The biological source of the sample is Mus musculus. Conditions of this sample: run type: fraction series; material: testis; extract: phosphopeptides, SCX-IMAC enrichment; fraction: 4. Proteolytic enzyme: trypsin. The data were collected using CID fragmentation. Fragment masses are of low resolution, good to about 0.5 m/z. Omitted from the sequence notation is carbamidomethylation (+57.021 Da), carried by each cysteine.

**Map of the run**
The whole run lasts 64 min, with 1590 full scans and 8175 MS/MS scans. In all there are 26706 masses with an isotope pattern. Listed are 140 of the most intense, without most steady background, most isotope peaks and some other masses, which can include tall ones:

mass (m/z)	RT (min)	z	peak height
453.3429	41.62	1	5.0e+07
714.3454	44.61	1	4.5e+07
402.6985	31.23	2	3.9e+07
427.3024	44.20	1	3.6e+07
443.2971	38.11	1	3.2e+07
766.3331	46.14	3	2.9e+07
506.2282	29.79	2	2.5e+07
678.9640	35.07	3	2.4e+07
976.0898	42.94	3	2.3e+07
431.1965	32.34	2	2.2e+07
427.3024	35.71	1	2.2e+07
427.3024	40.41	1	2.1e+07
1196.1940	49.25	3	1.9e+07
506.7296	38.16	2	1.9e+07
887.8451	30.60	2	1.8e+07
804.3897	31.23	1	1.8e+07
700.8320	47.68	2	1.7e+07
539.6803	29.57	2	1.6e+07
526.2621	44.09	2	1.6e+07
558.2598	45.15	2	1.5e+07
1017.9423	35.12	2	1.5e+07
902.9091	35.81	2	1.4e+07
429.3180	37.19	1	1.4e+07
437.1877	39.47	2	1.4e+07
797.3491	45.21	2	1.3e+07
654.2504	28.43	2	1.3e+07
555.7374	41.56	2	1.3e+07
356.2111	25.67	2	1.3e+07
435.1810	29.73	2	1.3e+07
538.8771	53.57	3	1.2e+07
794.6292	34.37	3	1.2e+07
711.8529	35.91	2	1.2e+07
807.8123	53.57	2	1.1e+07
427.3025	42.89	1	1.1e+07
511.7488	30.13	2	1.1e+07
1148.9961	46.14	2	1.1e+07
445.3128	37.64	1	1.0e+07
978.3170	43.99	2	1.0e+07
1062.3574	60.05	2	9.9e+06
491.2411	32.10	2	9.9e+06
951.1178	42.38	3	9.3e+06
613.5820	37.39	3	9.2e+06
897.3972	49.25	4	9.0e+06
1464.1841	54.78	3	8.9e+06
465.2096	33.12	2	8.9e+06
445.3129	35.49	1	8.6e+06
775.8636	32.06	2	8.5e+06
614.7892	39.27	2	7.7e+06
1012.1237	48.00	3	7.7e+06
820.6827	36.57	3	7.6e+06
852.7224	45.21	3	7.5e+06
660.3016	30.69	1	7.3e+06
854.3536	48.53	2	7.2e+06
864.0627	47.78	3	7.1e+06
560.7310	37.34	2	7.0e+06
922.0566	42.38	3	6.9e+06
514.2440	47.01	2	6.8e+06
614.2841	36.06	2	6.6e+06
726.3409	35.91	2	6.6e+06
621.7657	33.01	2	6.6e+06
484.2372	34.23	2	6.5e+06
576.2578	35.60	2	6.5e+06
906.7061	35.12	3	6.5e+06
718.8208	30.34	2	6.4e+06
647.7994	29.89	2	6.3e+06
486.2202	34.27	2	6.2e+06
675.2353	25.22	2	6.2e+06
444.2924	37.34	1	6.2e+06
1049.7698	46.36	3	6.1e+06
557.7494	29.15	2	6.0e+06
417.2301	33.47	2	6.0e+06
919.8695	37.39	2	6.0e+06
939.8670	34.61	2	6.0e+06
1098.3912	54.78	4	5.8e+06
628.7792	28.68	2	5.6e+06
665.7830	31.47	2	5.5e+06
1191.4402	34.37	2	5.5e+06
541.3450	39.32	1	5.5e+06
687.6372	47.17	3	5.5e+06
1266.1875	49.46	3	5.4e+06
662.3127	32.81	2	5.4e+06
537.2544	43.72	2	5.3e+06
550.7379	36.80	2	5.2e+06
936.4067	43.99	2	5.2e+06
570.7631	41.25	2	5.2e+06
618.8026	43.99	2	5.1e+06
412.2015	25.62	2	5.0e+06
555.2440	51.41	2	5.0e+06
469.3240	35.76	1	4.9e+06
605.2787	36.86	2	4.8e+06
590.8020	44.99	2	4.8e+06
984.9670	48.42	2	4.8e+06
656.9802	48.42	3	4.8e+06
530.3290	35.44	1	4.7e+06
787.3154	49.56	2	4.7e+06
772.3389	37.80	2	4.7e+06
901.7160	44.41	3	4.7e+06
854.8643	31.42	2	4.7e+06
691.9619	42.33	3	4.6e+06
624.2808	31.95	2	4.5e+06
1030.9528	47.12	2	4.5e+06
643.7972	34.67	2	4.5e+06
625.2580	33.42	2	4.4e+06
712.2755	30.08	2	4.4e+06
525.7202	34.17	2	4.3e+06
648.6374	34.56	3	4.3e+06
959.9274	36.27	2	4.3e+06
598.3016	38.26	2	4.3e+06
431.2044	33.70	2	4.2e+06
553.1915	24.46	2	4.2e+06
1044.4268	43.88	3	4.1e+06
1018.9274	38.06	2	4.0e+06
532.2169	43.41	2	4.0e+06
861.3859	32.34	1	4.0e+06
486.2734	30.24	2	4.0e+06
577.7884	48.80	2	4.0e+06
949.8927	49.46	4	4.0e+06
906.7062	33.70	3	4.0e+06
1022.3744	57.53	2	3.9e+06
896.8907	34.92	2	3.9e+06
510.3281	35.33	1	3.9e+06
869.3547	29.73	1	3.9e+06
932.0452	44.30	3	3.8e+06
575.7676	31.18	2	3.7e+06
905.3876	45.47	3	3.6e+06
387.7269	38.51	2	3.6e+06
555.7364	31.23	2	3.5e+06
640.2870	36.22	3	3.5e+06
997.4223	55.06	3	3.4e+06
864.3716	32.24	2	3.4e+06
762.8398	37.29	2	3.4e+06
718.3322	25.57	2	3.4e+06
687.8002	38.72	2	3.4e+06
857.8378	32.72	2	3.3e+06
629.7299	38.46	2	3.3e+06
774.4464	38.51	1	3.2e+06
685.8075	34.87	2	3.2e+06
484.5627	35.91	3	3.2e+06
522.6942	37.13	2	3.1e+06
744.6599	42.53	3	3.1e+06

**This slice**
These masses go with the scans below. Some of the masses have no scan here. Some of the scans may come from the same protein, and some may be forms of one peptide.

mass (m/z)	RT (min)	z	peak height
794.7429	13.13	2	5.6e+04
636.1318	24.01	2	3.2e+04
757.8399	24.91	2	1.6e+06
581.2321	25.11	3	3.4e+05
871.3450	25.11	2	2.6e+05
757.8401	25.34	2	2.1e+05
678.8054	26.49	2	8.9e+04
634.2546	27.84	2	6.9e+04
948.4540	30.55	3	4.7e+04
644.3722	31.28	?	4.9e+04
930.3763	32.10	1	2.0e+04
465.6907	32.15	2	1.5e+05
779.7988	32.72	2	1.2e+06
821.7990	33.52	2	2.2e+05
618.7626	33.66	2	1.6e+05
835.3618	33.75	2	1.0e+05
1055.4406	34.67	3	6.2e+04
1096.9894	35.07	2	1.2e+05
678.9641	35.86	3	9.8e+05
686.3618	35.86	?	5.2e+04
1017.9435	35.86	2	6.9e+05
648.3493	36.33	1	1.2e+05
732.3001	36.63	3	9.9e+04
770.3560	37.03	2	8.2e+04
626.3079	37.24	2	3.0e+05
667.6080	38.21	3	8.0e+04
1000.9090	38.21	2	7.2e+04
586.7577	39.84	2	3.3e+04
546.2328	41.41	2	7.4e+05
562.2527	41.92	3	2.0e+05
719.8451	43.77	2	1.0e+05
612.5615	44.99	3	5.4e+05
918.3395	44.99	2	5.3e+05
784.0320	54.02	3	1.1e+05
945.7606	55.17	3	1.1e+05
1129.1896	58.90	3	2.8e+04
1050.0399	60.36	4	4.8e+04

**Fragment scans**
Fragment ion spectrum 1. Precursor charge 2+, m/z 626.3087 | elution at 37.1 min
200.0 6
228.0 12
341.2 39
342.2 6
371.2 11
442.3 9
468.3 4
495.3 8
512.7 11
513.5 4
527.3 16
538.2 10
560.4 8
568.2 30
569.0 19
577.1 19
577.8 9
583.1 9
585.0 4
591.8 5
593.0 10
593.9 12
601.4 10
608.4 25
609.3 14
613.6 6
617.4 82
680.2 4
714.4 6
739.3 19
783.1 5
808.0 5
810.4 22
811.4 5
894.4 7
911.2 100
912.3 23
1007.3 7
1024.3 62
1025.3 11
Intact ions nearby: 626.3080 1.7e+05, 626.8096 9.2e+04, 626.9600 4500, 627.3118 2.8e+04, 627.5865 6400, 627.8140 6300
Ranked matches:
- NLLTANSS(+79.97)PVR - secure, 98%
From: U3 small nucleolar RNA-associated protein 14 homolog B (Utp14b, Q6EJB6)
Interpreted peaks:
mz,ion
228.0,b2
341.2,b3
371.2,y3
442.3,b4
495.3,b5-H2O
512.7,y9^2+
513.5,b5
527.3,y5-H3PO4
538.2,y4
560.4,y10-H2O^2+
617.4,precursor-H2O^2+
714.4,b7
739.3,y6
810.4,y7
811.4,y7 isotope
894.4,y8-NH3
911.2,y8
912.3,y8 isotope
1024.3,y9
1025.3,y9 isotope

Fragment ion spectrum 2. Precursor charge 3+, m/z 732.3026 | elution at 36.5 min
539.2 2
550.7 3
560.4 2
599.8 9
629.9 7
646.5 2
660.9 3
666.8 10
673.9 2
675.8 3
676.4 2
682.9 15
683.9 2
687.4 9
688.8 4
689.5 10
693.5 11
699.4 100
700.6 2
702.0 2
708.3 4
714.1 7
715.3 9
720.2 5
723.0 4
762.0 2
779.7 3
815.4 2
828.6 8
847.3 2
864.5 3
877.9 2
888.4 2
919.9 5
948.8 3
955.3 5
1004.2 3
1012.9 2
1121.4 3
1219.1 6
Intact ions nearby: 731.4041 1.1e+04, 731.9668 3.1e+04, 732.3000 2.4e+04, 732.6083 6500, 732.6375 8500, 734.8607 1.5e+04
Ranked matches:
- APEAAVS(+79.97)DDGKS(+79.97)DDELLSSK via the M+1 peak - uncertain, 60%
- APEAAVS(+79.97)DDGKSDDELLS(+79.97)SK via the M+1 peak - outside chance, 20%
- APEAAVS(+79.97)DDGKSDDELLSS(+79.97)K via the M+1 peak - outside chance, 15%
Localization is not certain.
From: Neuron navigator 1 (Nav1, Q8CH77)
Interpreted peaks for the first candidate:
mz,ion
539.2,b6
629.9,y11^2+
676.4,y6
687.4,y12^2+
693.5,b13-H2O^2+
699.4,precursor-H3PO4^3+
864.5,y16-H3PO4^2+
877.9,y15^2+
948.8,y17^2+
1121.4,b11

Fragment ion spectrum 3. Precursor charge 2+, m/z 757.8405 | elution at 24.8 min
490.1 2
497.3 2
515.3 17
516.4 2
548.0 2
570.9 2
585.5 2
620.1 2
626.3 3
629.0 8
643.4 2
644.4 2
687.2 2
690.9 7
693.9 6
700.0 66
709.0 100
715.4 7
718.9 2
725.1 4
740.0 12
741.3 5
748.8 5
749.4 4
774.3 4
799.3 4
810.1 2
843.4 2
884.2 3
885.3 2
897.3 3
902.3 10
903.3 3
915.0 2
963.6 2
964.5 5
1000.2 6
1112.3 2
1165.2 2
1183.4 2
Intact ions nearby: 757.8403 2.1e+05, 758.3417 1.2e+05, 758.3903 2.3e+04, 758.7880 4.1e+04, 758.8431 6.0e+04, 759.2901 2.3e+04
Ranked matches:
- (+42.01)-SESGSKSS(+79.97)QPLASK - uncertain, 50%
- (+42.01)-SESGSKS(+79.97)SQPLASK - uncertain, 50%
Localization is not certain.
From: High mobility group protein HMG-I/HMG-Y (Hmga1, P17095)
Interpreted peaks for the first candidate:
mz,ion
497.3,y5-H2O
515.3,y5
516.4,y5 isotope
626.3,y6-NH3
629.0,y12^2+
644.4,y13-H3PO4^2+
709.0,precursor-H3PO4^2+
748.8,precursor-H2O^2+
774.3,b8-H3PO4
799.3,y8-H3PO4
897.3,y8
902.3,b9-H3PO4
903.3,b9-H3PO4 isotope
1000.2,b9
1183.4,b12-H3PO4

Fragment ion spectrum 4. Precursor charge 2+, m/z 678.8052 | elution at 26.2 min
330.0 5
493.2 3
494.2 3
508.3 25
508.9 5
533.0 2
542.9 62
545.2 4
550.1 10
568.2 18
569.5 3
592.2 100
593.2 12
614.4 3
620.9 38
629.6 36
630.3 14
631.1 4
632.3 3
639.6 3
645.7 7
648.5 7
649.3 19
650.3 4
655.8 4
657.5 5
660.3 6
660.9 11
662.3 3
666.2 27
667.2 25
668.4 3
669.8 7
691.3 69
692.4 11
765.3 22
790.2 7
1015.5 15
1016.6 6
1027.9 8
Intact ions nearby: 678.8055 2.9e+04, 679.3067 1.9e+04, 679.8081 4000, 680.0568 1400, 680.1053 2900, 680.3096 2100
Ranked matches:
- SSS(+79.97)PQVVPSSSSK - uncertain, 60%
- S(+79.97)SSPQVVPSSSSK - outside chance, 20%
- SS(+79.97)SPQVVPSSSSK - outside chance, 5%
Localization is not certain.
From: Zinc finger protein 280B (Zfp280b, Q505F4)
Interpreted peaks for the first candidate:
mz,ion
508.3,y10^2+
542.9,y11-H3PO4^2+
550.1,b5-NH3
568.2,b6-H3PO4
592.2,y6
593.2,y6 isotope
629.6,precursor-H3PO4^2+
649.3,b6-NH3
650.3,b6-NH3 isotope
666.2,b6
669.8,precursor-H2O^2+
691.3,y7
692.4,y7 isotope
765.3,b7
790.2,y8
1015.5,y10
1016.6,y10 isotope

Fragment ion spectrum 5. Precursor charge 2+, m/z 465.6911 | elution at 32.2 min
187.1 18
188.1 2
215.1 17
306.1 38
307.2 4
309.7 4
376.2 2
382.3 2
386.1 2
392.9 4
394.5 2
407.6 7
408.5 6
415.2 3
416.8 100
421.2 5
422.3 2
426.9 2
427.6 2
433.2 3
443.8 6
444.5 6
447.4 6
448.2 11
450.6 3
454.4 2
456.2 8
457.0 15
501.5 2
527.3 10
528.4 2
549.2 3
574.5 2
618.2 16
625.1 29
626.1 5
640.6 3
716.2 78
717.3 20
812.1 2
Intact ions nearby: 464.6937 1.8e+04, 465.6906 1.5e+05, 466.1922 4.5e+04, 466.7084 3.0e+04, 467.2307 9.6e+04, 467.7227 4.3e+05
Ranked matches:
- TLS(+79.97)QDMR - secure, 99%
From: Multivesicular body subunit 12A (Mvb12a, Q78HU3)
Interpreted peaks:
mz,ion
187.1,a2
215.1,b2
306.1,y2
309.7,y5-H3PO4^2+
415.2,y6^2+
416.8,precursor-H3PO4^2+
421.2,y3
422.3,y3 isotope
527.3,b5-H3PO4
528.4,b5-H3PO4 isotope
549.2,y4
618.2,y5-H3PO4
625.1,b5
626.1,b5 isotope
716.2,y5
717.3,y5 isotope

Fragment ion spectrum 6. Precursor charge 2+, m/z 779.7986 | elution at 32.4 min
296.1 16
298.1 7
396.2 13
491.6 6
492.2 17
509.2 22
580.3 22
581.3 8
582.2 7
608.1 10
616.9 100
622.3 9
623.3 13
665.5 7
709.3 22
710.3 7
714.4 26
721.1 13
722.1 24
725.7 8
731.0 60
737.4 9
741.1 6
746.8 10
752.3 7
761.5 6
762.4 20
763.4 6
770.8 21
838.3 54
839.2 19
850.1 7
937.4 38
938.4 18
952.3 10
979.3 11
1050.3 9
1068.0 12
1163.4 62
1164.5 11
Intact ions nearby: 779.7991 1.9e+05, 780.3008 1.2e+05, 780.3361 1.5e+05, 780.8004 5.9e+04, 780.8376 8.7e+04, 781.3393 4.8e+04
Ranked matches:
- MPS(+79.97)PEVEEASCSR - secure, 99%
From: BRCA1-A complex subunit RAP80 (Uimc1, Q5U5Q9)
Interpreted peaks:
mz,ion
298.1,b3-H3PO4
396.2,b3
492.2,y4-NH3
509.2,y4
580.3,y5
581.3,y5 isotope
616.9,y11-H3PO4^2+
622.3,b5
623.3,b6-H3PO4
665.5,y12-H3PO4^2+
709.3,y6
710.3,y6 isotope
714.4,y12^2+
731.0,precursor-H3PO4^2+
752.3,b7-H3PO4
770.8,precursor-H2O^2+
838.3,y7
839.2,y7 isotope
850.1,b7
937.4,y8
938.4,y8 isotope
952.3,b9-H3PO4
979.3,b8
1050.3,b9
1163.4,y10
1164.5,y10 isotope

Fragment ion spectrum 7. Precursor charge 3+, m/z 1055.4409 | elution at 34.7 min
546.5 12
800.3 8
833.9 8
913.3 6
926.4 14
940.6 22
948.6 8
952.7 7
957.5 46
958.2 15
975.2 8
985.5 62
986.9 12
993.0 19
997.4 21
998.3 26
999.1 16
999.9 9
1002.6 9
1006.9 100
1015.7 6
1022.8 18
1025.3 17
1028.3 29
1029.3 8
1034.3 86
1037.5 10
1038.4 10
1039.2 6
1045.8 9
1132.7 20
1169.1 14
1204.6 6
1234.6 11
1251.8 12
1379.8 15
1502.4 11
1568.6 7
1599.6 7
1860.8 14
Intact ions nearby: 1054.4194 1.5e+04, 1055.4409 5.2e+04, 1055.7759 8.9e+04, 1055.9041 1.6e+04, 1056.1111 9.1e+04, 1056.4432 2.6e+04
Ranked matches: no confident match

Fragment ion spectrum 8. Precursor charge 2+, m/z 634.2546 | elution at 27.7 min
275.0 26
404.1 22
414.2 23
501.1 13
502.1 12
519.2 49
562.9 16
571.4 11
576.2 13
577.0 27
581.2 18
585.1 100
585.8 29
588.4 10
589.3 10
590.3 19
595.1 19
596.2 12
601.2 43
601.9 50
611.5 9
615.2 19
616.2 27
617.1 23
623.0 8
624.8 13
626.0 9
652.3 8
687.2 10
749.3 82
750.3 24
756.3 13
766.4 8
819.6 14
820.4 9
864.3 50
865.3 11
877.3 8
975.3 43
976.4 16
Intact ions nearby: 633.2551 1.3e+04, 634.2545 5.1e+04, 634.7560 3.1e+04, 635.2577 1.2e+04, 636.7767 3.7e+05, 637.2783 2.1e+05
Ranked matches:
- NCEDPAS(+79.97)PVAK - secure, 99%
From: tRNA-specific adenosine deaminase 1 (Adat1, Q9JHI2)
Interpreted peaks:
mz,ion
275.0,b2
404.1,b3
414.2,y4
501.1,b4-H2O
519.2,b4
581.2,y5
585.1,precursor-H3PO4^2+
616.2,b5
652.3,y6
687.2,b6
749.3,y7
750.3,y7 isotope
756.3,b7-H3PO4
766.4,y8-H3PO4
864.3,y8
865.3,y8 isotope

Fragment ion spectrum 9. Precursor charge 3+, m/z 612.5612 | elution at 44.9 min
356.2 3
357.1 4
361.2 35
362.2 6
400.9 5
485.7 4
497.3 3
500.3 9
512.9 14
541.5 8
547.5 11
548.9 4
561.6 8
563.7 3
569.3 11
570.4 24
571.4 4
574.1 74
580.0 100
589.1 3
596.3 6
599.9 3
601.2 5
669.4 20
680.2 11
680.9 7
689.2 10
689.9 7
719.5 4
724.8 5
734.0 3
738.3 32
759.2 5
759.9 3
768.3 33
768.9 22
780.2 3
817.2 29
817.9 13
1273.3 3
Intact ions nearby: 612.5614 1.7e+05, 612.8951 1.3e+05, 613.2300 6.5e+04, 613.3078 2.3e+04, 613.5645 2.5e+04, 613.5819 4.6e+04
Ranked matches:
- AMS(+79.97)EVTS(+79.97)LHEDDWR - probable, 95%
From: Lipolysis-stimulated lipoprotein receptor (Lsr, Q99KG5)
Interpreted peaks:
mz,ion
361.2,y2
362.2,y2 isotope
485.7,y7^2+
500.3,b5-H3PO4
512.9,y12-H3PO4^3+
569.3,y8^2+
574.1,b10-H3PO4^2+
580.0,precursor-H3PO4^3+
589.1,y13^3+
601.2,b6-H3PO4
669.4,y10^2+
680.9,b11^2+
689.2,b12-H3PO4^2+
724.8,y11-H2O^2+
734.0,y11^2+
738.3,b12^2+
768.3,b7-H3PO4 or y12-H3PO4^2+
817.2,y12^2+

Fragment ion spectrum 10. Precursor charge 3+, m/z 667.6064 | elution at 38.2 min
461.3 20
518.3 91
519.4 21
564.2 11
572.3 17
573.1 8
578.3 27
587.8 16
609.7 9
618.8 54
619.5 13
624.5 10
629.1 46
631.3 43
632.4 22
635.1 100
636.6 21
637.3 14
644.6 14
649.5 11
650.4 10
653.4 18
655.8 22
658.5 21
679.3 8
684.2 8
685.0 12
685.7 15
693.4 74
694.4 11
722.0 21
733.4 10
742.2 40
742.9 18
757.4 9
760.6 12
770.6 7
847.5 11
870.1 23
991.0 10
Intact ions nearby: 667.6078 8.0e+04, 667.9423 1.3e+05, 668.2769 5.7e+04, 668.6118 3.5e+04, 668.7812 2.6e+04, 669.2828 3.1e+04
Ranked matches:
- GLS(+79.97)DHAS(+79.97)LDGQELGAQSR - probable, 90%
From: SH3 domain-binding protein 5-like (Sh3bp5l, Q99LH9)
Interpreted peaks:
mz,ion
461.3,y4
518.3,y5
519.4,y5 isotope
572.3,b11-H3PO4^2+ or b5-H2O
587.8,y11^2+
631.3,y6
632.4,y6 isotope
635.1,precursor-H3PO4^3+
685.7,b12^2+
693.4,b13-H3PO4^2+
722.0,b14-H3PO4^2+
733.4,b13-H2O^2+
742.2,b13^2+
757.4,b15-H3PO4^2+
760.6,y7
770.6,b14^2+

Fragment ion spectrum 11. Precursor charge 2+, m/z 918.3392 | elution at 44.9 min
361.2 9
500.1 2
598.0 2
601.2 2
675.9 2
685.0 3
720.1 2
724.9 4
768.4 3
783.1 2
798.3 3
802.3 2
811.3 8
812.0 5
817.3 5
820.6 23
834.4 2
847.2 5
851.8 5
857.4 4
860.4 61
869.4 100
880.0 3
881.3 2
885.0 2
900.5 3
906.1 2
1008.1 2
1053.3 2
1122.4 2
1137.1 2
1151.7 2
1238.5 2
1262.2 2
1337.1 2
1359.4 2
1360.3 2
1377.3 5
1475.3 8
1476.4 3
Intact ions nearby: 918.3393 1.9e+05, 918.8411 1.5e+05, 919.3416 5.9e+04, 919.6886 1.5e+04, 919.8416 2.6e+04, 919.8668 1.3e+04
Ranked matches:
- AMS(+79.97)EVTS(+79.97)LHEDDWR - probable, 95%
From: Lipolysis-stimulated lipoprotein receptor (Lsr, Q99KG5)
Interpreted peaks:
mz,ion
361.2,y2
500.1,b5-H3PO4
601.2,b6-H3PO4
685.0,y11-H3PO4^2+
720.1,y5
724.9,y11-H2O^2+
817.3,y12^2+
857.4,y6
869.4,precursor-H3PO4^2+
881.3,b8-H3PO4
1238.5,y9
1377.3,b12-H3PO4
1475.3,b12
1476.4,b12 isotope

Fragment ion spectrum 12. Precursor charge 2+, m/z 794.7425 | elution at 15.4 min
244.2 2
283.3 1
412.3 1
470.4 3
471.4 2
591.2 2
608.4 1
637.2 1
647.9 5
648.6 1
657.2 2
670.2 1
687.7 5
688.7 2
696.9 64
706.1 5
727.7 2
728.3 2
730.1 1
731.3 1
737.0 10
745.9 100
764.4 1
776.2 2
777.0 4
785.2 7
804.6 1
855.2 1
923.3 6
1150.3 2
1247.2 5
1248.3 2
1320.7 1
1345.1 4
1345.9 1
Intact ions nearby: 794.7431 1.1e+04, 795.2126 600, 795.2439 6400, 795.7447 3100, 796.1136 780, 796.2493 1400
Ranked matches: no peptide assigned

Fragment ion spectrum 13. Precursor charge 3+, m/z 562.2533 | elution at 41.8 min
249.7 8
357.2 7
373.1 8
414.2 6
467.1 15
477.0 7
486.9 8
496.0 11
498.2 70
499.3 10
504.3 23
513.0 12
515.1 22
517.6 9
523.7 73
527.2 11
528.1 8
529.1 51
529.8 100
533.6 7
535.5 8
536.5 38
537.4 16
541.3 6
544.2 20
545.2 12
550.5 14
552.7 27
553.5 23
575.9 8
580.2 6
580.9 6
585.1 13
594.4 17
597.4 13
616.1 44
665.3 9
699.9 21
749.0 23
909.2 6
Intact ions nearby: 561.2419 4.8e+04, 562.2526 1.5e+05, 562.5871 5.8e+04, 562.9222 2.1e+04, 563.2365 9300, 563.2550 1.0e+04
Ranked matches:
- TSS(+79.97)VGGHS(+79.97)SQVPLLR - uncertain, 45%
- TSS(+79.97)VGGHSS(+79.97)QVPLLR - outside chance, 35%
Localization is not certain.
From: Lipolysis-stimulated lipoprotein receptor (Lsr, Q99KG5), if the peptide is right
Interpreted peaks for the first candidate:
mz,ion
249.7,y4^2+
357.2,b4-H3PO4
373.1,y9^3+
414.2,b5-H3PO4
496.0,b10-H3PO4^2+
498.2,y4
499.3,y4 isotope
529.8,precursor-H3PO4^3+
541.3,a6
594.4,b11^2+
597.4,y5
616.1,y11^2+
665.3,y12^2+
749.0,y13^2+

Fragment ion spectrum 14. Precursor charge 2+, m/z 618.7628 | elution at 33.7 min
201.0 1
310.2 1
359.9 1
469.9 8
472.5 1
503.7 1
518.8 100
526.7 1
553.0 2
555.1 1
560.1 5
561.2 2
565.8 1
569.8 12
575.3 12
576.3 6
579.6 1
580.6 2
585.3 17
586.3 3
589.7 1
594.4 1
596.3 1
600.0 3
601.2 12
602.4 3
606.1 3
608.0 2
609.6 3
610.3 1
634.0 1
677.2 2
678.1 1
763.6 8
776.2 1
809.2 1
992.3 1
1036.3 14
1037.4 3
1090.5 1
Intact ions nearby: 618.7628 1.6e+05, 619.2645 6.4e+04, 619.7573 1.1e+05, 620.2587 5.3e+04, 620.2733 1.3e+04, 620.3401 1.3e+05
Ranked matches:
- AEPYVAS(+79.97)EYK - secure, 99%
From: Dedicator of cytokinesis protein 9 (Dock9, Q8BIK4)
Interpreted peaks:
mz,ion
469.9,y8-H3PO4^2+ or y7^2+
518.8,y8^2+
560.1,b5
561.2,b5 isotope
569.8,precursor-H3PO4^2+
606.1,y4
609.6,precursor-H2O^2+
677.2,y5
992.3,b9-H3PO4
1036.3,y8
1037.4,y8 isotope

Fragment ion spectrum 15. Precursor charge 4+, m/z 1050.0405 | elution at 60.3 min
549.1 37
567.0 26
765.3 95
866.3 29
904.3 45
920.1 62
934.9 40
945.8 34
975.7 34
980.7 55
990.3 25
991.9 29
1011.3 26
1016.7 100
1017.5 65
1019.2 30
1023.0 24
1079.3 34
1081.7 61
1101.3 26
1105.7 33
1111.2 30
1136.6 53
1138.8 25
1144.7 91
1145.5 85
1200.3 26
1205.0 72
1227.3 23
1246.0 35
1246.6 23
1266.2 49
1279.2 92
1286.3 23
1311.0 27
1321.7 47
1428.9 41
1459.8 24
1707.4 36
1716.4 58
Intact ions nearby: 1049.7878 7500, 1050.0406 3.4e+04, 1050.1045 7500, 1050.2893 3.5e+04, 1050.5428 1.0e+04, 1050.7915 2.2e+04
Ranked matches: no reliable match

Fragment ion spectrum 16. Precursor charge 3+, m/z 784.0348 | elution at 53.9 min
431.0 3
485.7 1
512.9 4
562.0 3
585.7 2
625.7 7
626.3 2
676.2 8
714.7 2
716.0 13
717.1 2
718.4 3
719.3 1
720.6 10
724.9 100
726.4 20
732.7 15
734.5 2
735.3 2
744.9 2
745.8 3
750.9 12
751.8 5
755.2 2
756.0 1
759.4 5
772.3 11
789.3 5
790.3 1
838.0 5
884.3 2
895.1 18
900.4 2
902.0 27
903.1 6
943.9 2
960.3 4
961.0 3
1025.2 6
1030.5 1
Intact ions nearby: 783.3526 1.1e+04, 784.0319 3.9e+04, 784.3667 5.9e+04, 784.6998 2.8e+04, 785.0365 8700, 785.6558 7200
Ranked matches:
- (+42.01)-MQEMNLLPTPES(+79.97)PVTRQEK - favoured, 70%
- (+42.01)-MQEMNLLPTPESPVT(+79.97)RQEK - outside chance, 15%
- (+42.01)-MQEMNLLPT(+79.97)PESPVTRQEK - outside chance, 5%
Localization is not certain.
From: 26S proteasome regulatory subunit 6A (Psmc3, O88685)
Interpreted peaks for the first candidate:
mz,ion
431.0,b3
512.9,y8^2+
562.0,b4
625.7,y10^2+
676.2,b5 or y11^2+
716.0,y12-H2O^2+
720.6,y18-H2O^3+ or y18-NH3^3+
724.9,y12^2+
726.4,y18^3+
732.7,y13-H3PO4^2+
772.3,y13-H2O^2+ or b6-NH3
789.3,b6
790.3,b6 isotope
838.0,y14^2+
895.1,y15^2+
960.3,y16^2+
1025.2,y17^2+

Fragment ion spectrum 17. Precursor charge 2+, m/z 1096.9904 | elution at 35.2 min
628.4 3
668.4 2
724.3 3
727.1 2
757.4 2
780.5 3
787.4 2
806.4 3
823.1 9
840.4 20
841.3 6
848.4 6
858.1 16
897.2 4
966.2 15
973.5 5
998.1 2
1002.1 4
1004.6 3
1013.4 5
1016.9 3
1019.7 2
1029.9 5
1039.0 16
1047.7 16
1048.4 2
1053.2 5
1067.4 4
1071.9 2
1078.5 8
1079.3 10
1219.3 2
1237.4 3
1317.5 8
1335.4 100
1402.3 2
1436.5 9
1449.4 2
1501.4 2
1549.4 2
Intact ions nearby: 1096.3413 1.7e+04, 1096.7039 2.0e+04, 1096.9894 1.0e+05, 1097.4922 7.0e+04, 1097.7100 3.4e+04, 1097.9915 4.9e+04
Ranked matches:
- AVTENELTPPQDETQTS(+79.97)PR - favoured, 70%
- AVTENELTPPQDET(+79.97)QTSPR - outside chance, 10%
- AVTENELTPPQDETQT(+79.97)SPR - outside chance, 10%
Localization is not certain.
From: SUMO-interacting motif-containing protein 1 (Simc1, E9Q6E9)
Interpreted peaks for the first candidate:
mz,ion
757.4,b7
840.4,b8-H2O
858.1,b8
1013.4,y8
1047.7,precursor-H3PO4^2+
1237.4,y11-H3PO4
1317.5,y11-H2O
1335.4,y11
1436.5,y12
1549.4,y13

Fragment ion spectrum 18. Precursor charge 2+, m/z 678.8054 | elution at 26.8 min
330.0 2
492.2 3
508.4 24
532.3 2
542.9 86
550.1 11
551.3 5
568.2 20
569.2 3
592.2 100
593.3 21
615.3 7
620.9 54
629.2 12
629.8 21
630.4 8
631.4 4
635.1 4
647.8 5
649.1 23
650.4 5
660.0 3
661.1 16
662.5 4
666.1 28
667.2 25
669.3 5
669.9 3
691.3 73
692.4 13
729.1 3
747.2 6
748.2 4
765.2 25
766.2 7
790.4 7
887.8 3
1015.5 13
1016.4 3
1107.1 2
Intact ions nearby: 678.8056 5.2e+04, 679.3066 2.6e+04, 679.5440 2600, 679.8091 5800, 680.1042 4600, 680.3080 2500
Ranked matches:
- SSS(+79.97)PQVVPSSSSK - probable, 85%
- SS(+79.97)SPQVVPSSSSK - outside chance, 5%
- S(+79.97)SSPQVVPSSSSK - outside chance, 5%
Localization is not certain.
From: Zinc finger protein 280B (Zfp280b, Q505F4)
Interpreted peaks for the first candidate:
mz,ion
508.4,y10^2+
542.9,y11-H3PO4^2+
550.1,b5-NH3
568.2,b6-H3PO4
569.2,b6-H3PO4 isotope
592.2,y6
593.3,y6 isotope
629.8,precursor-H3PO4^2+
649.1,b6-NH3
666.1,b6
669.9,precursor-H2O^2+
691.3,y7
692.4,y7 isotope
747.2,b7-H2O
765.2,b7
766.2,b7 isotope
790.4,y8
1015.5,y10
1016.4,y10 isotope

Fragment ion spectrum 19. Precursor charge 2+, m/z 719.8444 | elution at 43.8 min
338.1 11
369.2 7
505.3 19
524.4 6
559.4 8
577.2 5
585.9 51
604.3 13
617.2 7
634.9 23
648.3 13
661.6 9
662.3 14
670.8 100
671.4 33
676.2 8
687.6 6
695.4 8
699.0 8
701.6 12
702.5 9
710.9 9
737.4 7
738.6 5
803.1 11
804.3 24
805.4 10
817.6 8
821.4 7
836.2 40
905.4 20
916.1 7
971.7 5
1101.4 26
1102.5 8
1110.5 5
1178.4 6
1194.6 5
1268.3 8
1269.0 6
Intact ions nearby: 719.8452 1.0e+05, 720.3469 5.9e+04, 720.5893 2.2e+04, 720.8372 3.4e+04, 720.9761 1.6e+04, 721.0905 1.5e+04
Ranked matches:
- AVS(+79.97)PVTSLVEDNK - secure, 99%
From: RIKEN cDNA 1700067P10 gene (1700067P10Rik, G3X8U2)
Interpreted peaks:
mz,ion
338.1,b3
505.3,y4
585.9,y11-H3PO4^2+
604.3,y5
617.2,b6-H2O
670.8,precursor-H3PO4^2+
710.9,precursor-H2O^2+
737.4,b8-H3PO4
804.3,y7
805.4,y7 isotope
836.2,b9-H3PO4
905.4,y8
1101.4,y10
1102.5,y10 isotope
1178.4,b11
1194.6,b12-H3PO4
1268.3,y11

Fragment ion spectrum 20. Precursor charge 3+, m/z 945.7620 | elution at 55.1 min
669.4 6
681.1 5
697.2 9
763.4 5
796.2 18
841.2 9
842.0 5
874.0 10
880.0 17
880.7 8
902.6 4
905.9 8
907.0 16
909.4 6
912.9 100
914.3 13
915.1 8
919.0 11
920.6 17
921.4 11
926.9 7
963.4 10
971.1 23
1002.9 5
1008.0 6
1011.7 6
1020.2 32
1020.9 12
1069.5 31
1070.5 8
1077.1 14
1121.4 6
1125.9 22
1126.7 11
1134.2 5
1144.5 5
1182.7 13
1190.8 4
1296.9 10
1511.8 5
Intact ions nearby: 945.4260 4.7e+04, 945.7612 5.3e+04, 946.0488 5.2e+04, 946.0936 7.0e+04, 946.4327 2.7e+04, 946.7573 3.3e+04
Ranked matches:
- LEDLLIVIS(+79.97)DS(+79.97)DGEETKEENGLQK via the M+1 peak - uncertain, 50%
- LEDLLIVISDS(+79.97)DGEET(+79.97)KEENGLQK via the M+1 peak - outside chance, 25%
- LEDLLIVIS(+79.97)DSDGEET(+79.97)KEENGLQK via the M+1 peak - outside chance, 15%
Localization is not certain.
From: BRCA1-A complex subunit RAP80 (Uimc1, Q5U5Q9)
Interpreted peaks for the first candidate:
mz,ion
681.1,y12^2+
697.2,b6
796.2,b7
880.0,y15^2+
909.4,b8
912.9,precursor-H3PO4^3+
914.3,y16-H3PO4^2+
963.4,y16^2+
971.1,y17-H3PO4^2+
1020.2,y17^2+
1069.5,y18^2+
1077.1,y19-H3PO4^2+
1125.9,y19^2+
1182.7,y20^2+
1296.9,y22^2+

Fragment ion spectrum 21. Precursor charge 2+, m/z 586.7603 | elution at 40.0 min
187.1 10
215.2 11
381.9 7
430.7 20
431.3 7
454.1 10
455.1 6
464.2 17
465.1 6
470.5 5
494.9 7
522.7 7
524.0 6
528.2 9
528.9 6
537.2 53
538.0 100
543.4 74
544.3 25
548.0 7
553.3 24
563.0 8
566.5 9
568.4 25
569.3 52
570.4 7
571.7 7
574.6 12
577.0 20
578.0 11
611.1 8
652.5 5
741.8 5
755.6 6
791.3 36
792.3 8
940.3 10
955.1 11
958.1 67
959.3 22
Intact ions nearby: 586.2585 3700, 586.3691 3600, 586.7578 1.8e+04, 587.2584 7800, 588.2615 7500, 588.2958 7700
Ranked matches:
- TIS(+79.97)PMVMDAK - probable, 95%
From: Vinculin (Vcl, Q64727)
Interpreted peaks:
mz,ion
187.1,a2
215.2,b2
381.9,b3
430.7,y8-H3PO4^2+
464.2,y4
465.1,y4 isotope
470.5,y8-H2O^2+
538.0,precursor-H3PO4^2+
563.0,y5
611.1,b6-H3PO4
791.3,y7
792.3,y7 isotope
940.3,y8-H2O
955.1,b8
958.1,y8
959.3,y8 isotope

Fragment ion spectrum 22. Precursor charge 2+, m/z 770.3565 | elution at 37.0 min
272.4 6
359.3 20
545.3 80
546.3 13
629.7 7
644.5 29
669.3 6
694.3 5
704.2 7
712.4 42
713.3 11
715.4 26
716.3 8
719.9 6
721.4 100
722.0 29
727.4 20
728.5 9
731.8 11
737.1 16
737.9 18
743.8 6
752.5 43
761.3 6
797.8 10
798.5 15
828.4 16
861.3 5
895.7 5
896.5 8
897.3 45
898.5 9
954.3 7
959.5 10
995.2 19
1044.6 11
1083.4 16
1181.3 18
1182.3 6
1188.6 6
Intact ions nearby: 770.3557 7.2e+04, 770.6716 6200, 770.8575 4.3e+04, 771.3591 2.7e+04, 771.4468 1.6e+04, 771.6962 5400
Ranked matches:
- LAS(+79.97)GSSELAVGESPR - favoured, 80%
- LASGS(+79.97)SELAVGESPR - outside chance, 15%
Localization is not certain.
From: Sorting nexin 7 (Snx7, F8WI30)
Interpreted peaks for the first candidate:
mz,ion
272.4,y2
359.3,y3
545.3,y5
546.3,y5 isotope
629.7,y13-H3PO4^2+
644.5,y6
669.3,y13-H2O^2+
694.3,b7-H2O
712.4,b7
713.3,b7 isotope
715.4,y7
716.3,y7 isotope
721.4,precursor-H3PO4^2+
727.4,b8-H3PO4
728.5,b8-H3PO4 isotope
761.3,precursor-H2O^2+
798.5,b9-H3PO4
828.4,y8
896.5,b9
897.3,b10-H3PO4
898.5,b10-H3PO4 isotope
1044.6,y10
1083.4,b12-H3PO4
1188.6,y12

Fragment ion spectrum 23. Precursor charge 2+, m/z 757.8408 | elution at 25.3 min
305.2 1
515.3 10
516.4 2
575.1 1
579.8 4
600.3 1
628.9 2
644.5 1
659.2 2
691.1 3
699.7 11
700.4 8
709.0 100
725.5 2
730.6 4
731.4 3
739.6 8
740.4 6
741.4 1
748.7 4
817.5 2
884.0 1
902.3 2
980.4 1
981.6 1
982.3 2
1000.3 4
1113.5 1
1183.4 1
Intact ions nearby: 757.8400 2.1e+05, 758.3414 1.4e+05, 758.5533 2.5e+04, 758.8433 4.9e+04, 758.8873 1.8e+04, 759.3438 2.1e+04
Ranked matches:
- (+42.01)-SES(+79.97)GSKSSQPLASK - uncertain, 50%
- (+42.01)-SESGS(+79.97)KSSQPLASK - uncertain, 40%
Localization is not certain.
From: High mobility group protein HMG-I/HMG-Y (Hmga1, P17095)
Interpreted peaks for the first candidate:
mz,ion
305.2,y3
515.3,y5
516.4,y5 isotope
579.8,y12-H3PO4^2+
600.3,b6-H3PO4
709.0,precursor-H3PO4^2+
730.6,y7
748.7,precursor-H2O^2+
817.5,y8
902.3,b9-H3PO4
982.3,b9-H2O
1000.3,b9

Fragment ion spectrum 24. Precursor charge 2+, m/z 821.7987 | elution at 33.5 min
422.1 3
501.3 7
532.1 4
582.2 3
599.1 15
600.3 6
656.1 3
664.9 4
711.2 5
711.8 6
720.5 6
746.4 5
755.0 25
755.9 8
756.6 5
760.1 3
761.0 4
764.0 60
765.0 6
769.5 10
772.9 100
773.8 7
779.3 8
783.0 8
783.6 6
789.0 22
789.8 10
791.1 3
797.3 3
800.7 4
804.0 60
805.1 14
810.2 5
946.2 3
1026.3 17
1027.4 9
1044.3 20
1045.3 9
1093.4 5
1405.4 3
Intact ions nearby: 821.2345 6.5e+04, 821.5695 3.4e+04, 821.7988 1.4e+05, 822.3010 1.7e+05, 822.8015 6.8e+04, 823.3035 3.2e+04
Ranked matches:
- ESEGFEEHVPS(+79.97)DNS - favoured, 80%
- ESEGFEEHVPSDNS(+79.97) - outside chance, 5%
Localization is not certain.
From: Protein yippee-like 5 (Ypel5, P62700)
Interpreted peaks for the first candidate:
mz,ion
501.3,y5-H3PO4
532.1,b5-H2O
582.2,y5-NH3
599.1,y5
664.9,y12-H3PO4^2+
720.5,b13-H3PO4^2+
769.5,b13^2+
772.9,precursor-H3PO4^2+
946.2,y8-H2O
1026.3,b9-H2O
1027.4,b9-H2O isotope
1044.3,b9
1045.3,b9 isotope
1093.4,y9
1405.4,b12-H2O

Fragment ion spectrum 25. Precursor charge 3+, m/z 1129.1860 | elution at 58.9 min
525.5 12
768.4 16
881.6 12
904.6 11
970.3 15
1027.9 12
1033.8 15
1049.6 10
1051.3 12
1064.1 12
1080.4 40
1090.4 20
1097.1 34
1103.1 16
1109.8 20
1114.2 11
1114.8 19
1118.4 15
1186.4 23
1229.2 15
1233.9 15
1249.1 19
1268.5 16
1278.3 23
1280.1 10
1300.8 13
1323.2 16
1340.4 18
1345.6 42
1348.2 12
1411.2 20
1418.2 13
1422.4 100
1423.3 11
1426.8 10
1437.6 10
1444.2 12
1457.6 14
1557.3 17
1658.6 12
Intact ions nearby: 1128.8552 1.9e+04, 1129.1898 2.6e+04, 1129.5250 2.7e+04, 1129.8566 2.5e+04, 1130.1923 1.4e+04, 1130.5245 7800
Ranked matches: none found

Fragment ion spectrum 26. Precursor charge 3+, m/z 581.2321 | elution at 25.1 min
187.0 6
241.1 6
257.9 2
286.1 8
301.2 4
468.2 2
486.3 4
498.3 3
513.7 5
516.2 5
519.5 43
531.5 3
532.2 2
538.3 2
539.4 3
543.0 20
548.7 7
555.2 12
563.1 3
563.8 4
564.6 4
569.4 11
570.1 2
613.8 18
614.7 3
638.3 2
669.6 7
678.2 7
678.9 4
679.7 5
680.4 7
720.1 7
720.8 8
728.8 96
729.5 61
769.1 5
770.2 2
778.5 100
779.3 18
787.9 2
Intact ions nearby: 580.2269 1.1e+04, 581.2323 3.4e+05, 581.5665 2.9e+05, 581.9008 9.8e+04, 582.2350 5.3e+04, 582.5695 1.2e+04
Ranked matches:
- DAVTEGNHS(+79.97)PVSS(+79.97)PGK - probable, 90%
From: A-kinase anchor protein SPHKAP (Sphkap, Q6NSW3)
Interpreted peaks:
mz,ion
187.0,b2
286.1,b3
301.2,y3
468.2,y4
498.3,b5-H2O
516.2,b5
519.5,y14^3+
543.0,y15^3+
555.2,y5
613.8,y11^2+
678.2,y12^2+
720.8,b14-H3PO4^2+
728.8,y13^2+
778.5,y14^2+

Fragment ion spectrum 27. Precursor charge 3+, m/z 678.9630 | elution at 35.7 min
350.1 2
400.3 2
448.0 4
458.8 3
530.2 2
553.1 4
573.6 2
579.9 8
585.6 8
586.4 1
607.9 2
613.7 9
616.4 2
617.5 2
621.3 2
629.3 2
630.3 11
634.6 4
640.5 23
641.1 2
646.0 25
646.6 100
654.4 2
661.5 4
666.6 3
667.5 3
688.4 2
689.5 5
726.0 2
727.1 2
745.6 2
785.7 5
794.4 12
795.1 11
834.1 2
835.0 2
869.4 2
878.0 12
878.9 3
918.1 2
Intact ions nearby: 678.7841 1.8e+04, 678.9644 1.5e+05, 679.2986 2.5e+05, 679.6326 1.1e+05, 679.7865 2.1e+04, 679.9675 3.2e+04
Ranked matches:
- S(+79.97)LS(+79.97)PLSGTTDTKAESPAGR - secure, 98%
From: Apoptotic chromatin condensation inducer in the nucleus (Acin1, Q9JIX8)
Interpreted peaks:
mz,ion
448.0,b3
458.8,y9^2+
630.3,a5
646.0,y13^2+
646.6,precursor-H3PO4^3+
661.5,b13-H3PO4^2+
689.5,y14^2+
794.4,y16^2+
878.0,y17^2+

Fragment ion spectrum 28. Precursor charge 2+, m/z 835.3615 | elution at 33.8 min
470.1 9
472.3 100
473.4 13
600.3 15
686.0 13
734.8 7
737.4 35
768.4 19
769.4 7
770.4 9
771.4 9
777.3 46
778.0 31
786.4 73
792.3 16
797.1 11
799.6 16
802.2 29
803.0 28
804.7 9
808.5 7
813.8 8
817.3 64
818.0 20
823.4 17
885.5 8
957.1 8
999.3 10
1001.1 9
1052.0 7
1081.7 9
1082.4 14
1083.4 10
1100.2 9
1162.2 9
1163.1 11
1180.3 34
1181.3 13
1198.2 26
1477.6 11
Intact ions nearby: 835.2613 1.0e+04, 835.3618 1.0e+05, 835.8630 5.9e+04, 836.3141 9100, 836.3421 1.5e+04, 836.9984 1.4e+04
Ranked matches:
- SNSSGGT(+79.97)GGGDLQPSLR - uncertain, 50%
- SNSS(+79.97)GGTGGGDLQPSLR - outside chance, 25%
- SNS(+79.97)SGGTGGGDLQPSLR - outside chance, 20%
Localization is not certain.
From: Ankyrin repeat domain 50 (Ankrd50, F7BE84)
Interpreted peaks for the first candidate:
mz,ion
472.3,y4
473.4,y4 isotope
600.3,y5
686.0,y15-H3PO4^2+
734.8,y15^2+
786.4,precursor-H3PO4^2+
885.5,y8
957.1,b11
999.3,y10
1052.0,b12-H2O
1082.4,y11-H3PO4
1083.4,y11-H3PO4 isotope
1100.2,b13-H3PO4
1180.3,y11
1198.2,b13

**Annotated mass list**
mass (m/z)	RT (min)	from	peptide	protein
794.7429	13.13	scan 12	no label	-
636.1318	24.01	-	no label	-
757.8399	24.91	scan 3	(+42.01)-SESGSKSS(+79.97)QPLASK (site uncertain)	Hmga1
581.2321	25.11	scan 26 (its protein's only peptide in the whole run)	DAVTEGNHS(+79.97)PVSS(+79.97)PGK	Sphkap (rests on one peptide)
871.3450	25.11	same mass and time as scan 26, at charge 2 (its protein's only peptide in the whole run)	DAVTEGNHS(+79.97)PVSS(+79.97)PGK	Sphkap (rests on one peptide)
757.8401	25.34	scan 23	(+42.01)-SES(+79.97)GSKSSQPLASK (site uncertain)	Hmga1
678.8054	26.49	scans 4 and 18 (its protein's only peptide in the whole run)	SSS(+79.97)PQVVPSSSSK (site uncertain)	Zfp280b (rests on one peptide)
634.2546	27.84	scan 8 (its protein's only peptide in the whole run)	NCEDPAS(+79.97)PVAK	Adat1 (rests on one peptide)
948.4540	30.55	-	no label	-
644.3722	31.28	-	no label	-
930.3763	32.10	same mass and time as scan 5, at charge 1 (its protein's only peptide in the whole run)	TLS(+79.97)QDMR	Mvb12a (rests on one peptide)
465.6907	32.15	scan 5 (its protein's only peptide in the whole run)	TLS(+79.97)QDMR	Mvb12a (rests on one peptide)
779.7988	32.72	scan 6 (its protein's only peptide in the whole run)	MPS(+79.97)PEVEEASCSR	Uimc1 (rests on one peptide)
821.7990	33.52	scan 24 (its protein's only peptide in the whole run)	ESEGFEEHVPS(+79.97)DNS (site uncertain)	Ypel5 (rests on one peptide)
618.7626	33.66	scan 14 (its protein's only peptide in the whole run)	AEPYVAS(+79.97)EYK	Dock9 (rests on one peptide)
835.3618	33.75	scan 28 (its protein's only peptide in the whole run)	SNSSGGT(+79.97)GGGDLQPSLR (site uncertain)	Ankrd50 (rests on one peptide)
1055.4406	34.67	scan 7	no label	-
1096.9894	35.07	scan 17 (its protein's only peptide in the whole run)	AVTENELTPPQDETQTS(+79.97)PR (site uncertain)	Simc1 (rests on one peptide)
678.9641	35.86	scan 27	S(+79.97)LS(+79.97)PLSGTTDTKAESPAGR	Acin1
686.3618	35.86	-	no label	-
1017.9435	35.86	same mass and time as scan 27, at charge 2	S(+79.97)LS(+79.97)PLSGTTDTKAESPAGR	Acin1
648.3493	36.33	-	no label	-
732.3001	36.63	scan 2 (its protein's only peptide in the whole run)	APEAAVS(+79.97)DDGKS(+79.97)DDELLSSK via the M+1 peak (site uncertain)	Nav1 (rests on one peptide)
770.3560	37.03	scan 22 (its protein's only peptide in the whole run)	LAS(+79.97)GSSELAVGESPR (site uncertain)	Snx7 (rests on one peptide)
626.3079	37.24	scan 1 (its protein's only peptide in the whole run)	NLLTANSS(+79.97)PVR	Utp14b (rests on one peptide)
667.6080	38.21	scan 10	GLS(+79.97)DHAS(+79.97)LDGQELGAQSR	Sh3bp5l
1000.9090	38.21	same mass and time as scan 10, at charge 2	GLS(+79.97)DHAS(+79.97)LDGQELGAQSR	Sh3bp5l
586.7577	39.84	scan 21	TIS(+79.97)PMVMDAK	Vcl
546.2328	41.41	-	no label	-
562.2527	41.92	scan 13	TSS(+79.97)VGGHS(+79.97)SQVPLLR (only a guess)	Lsr, if the peptide is right
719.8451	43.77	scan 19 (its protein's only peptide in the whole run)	AVS(+79.97)PVTSLVEDNK	RIKEN cDNA 1700067P10 gene (G3X8U2) (rests on one peptide)
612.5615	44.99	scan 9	AMS(+79.97)EVTS(+79.97)LHEDDWR	Lsr
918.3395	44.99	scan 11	AMS(+79.97)EVTS(+79.97)LHEDDWR	Lsr
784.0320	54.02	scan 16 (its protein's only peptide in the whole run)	(+42.01)-MQEMNLLPTPES(+79.97)PVTRQEK (site uncertain)	Psmc3 (rests on one peptide)
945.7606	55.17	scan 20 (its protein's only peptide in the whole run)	LEDLLIVIS(+79.97)DS(+79.97)DGEETKEENGLQK via the M+1 peak (site uncertain)	Uimc1 (rests on one peptide)
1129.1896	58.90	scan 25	no label	-
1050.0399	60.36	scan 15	no label	-

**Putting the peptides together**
- Scans 6 and 20: 2 peptides of BRCA1-A complex subunit RAP80 (Uimc1, Q5U5Q9). These scans cover residues 36-59 and 663-675 of its 727 residues.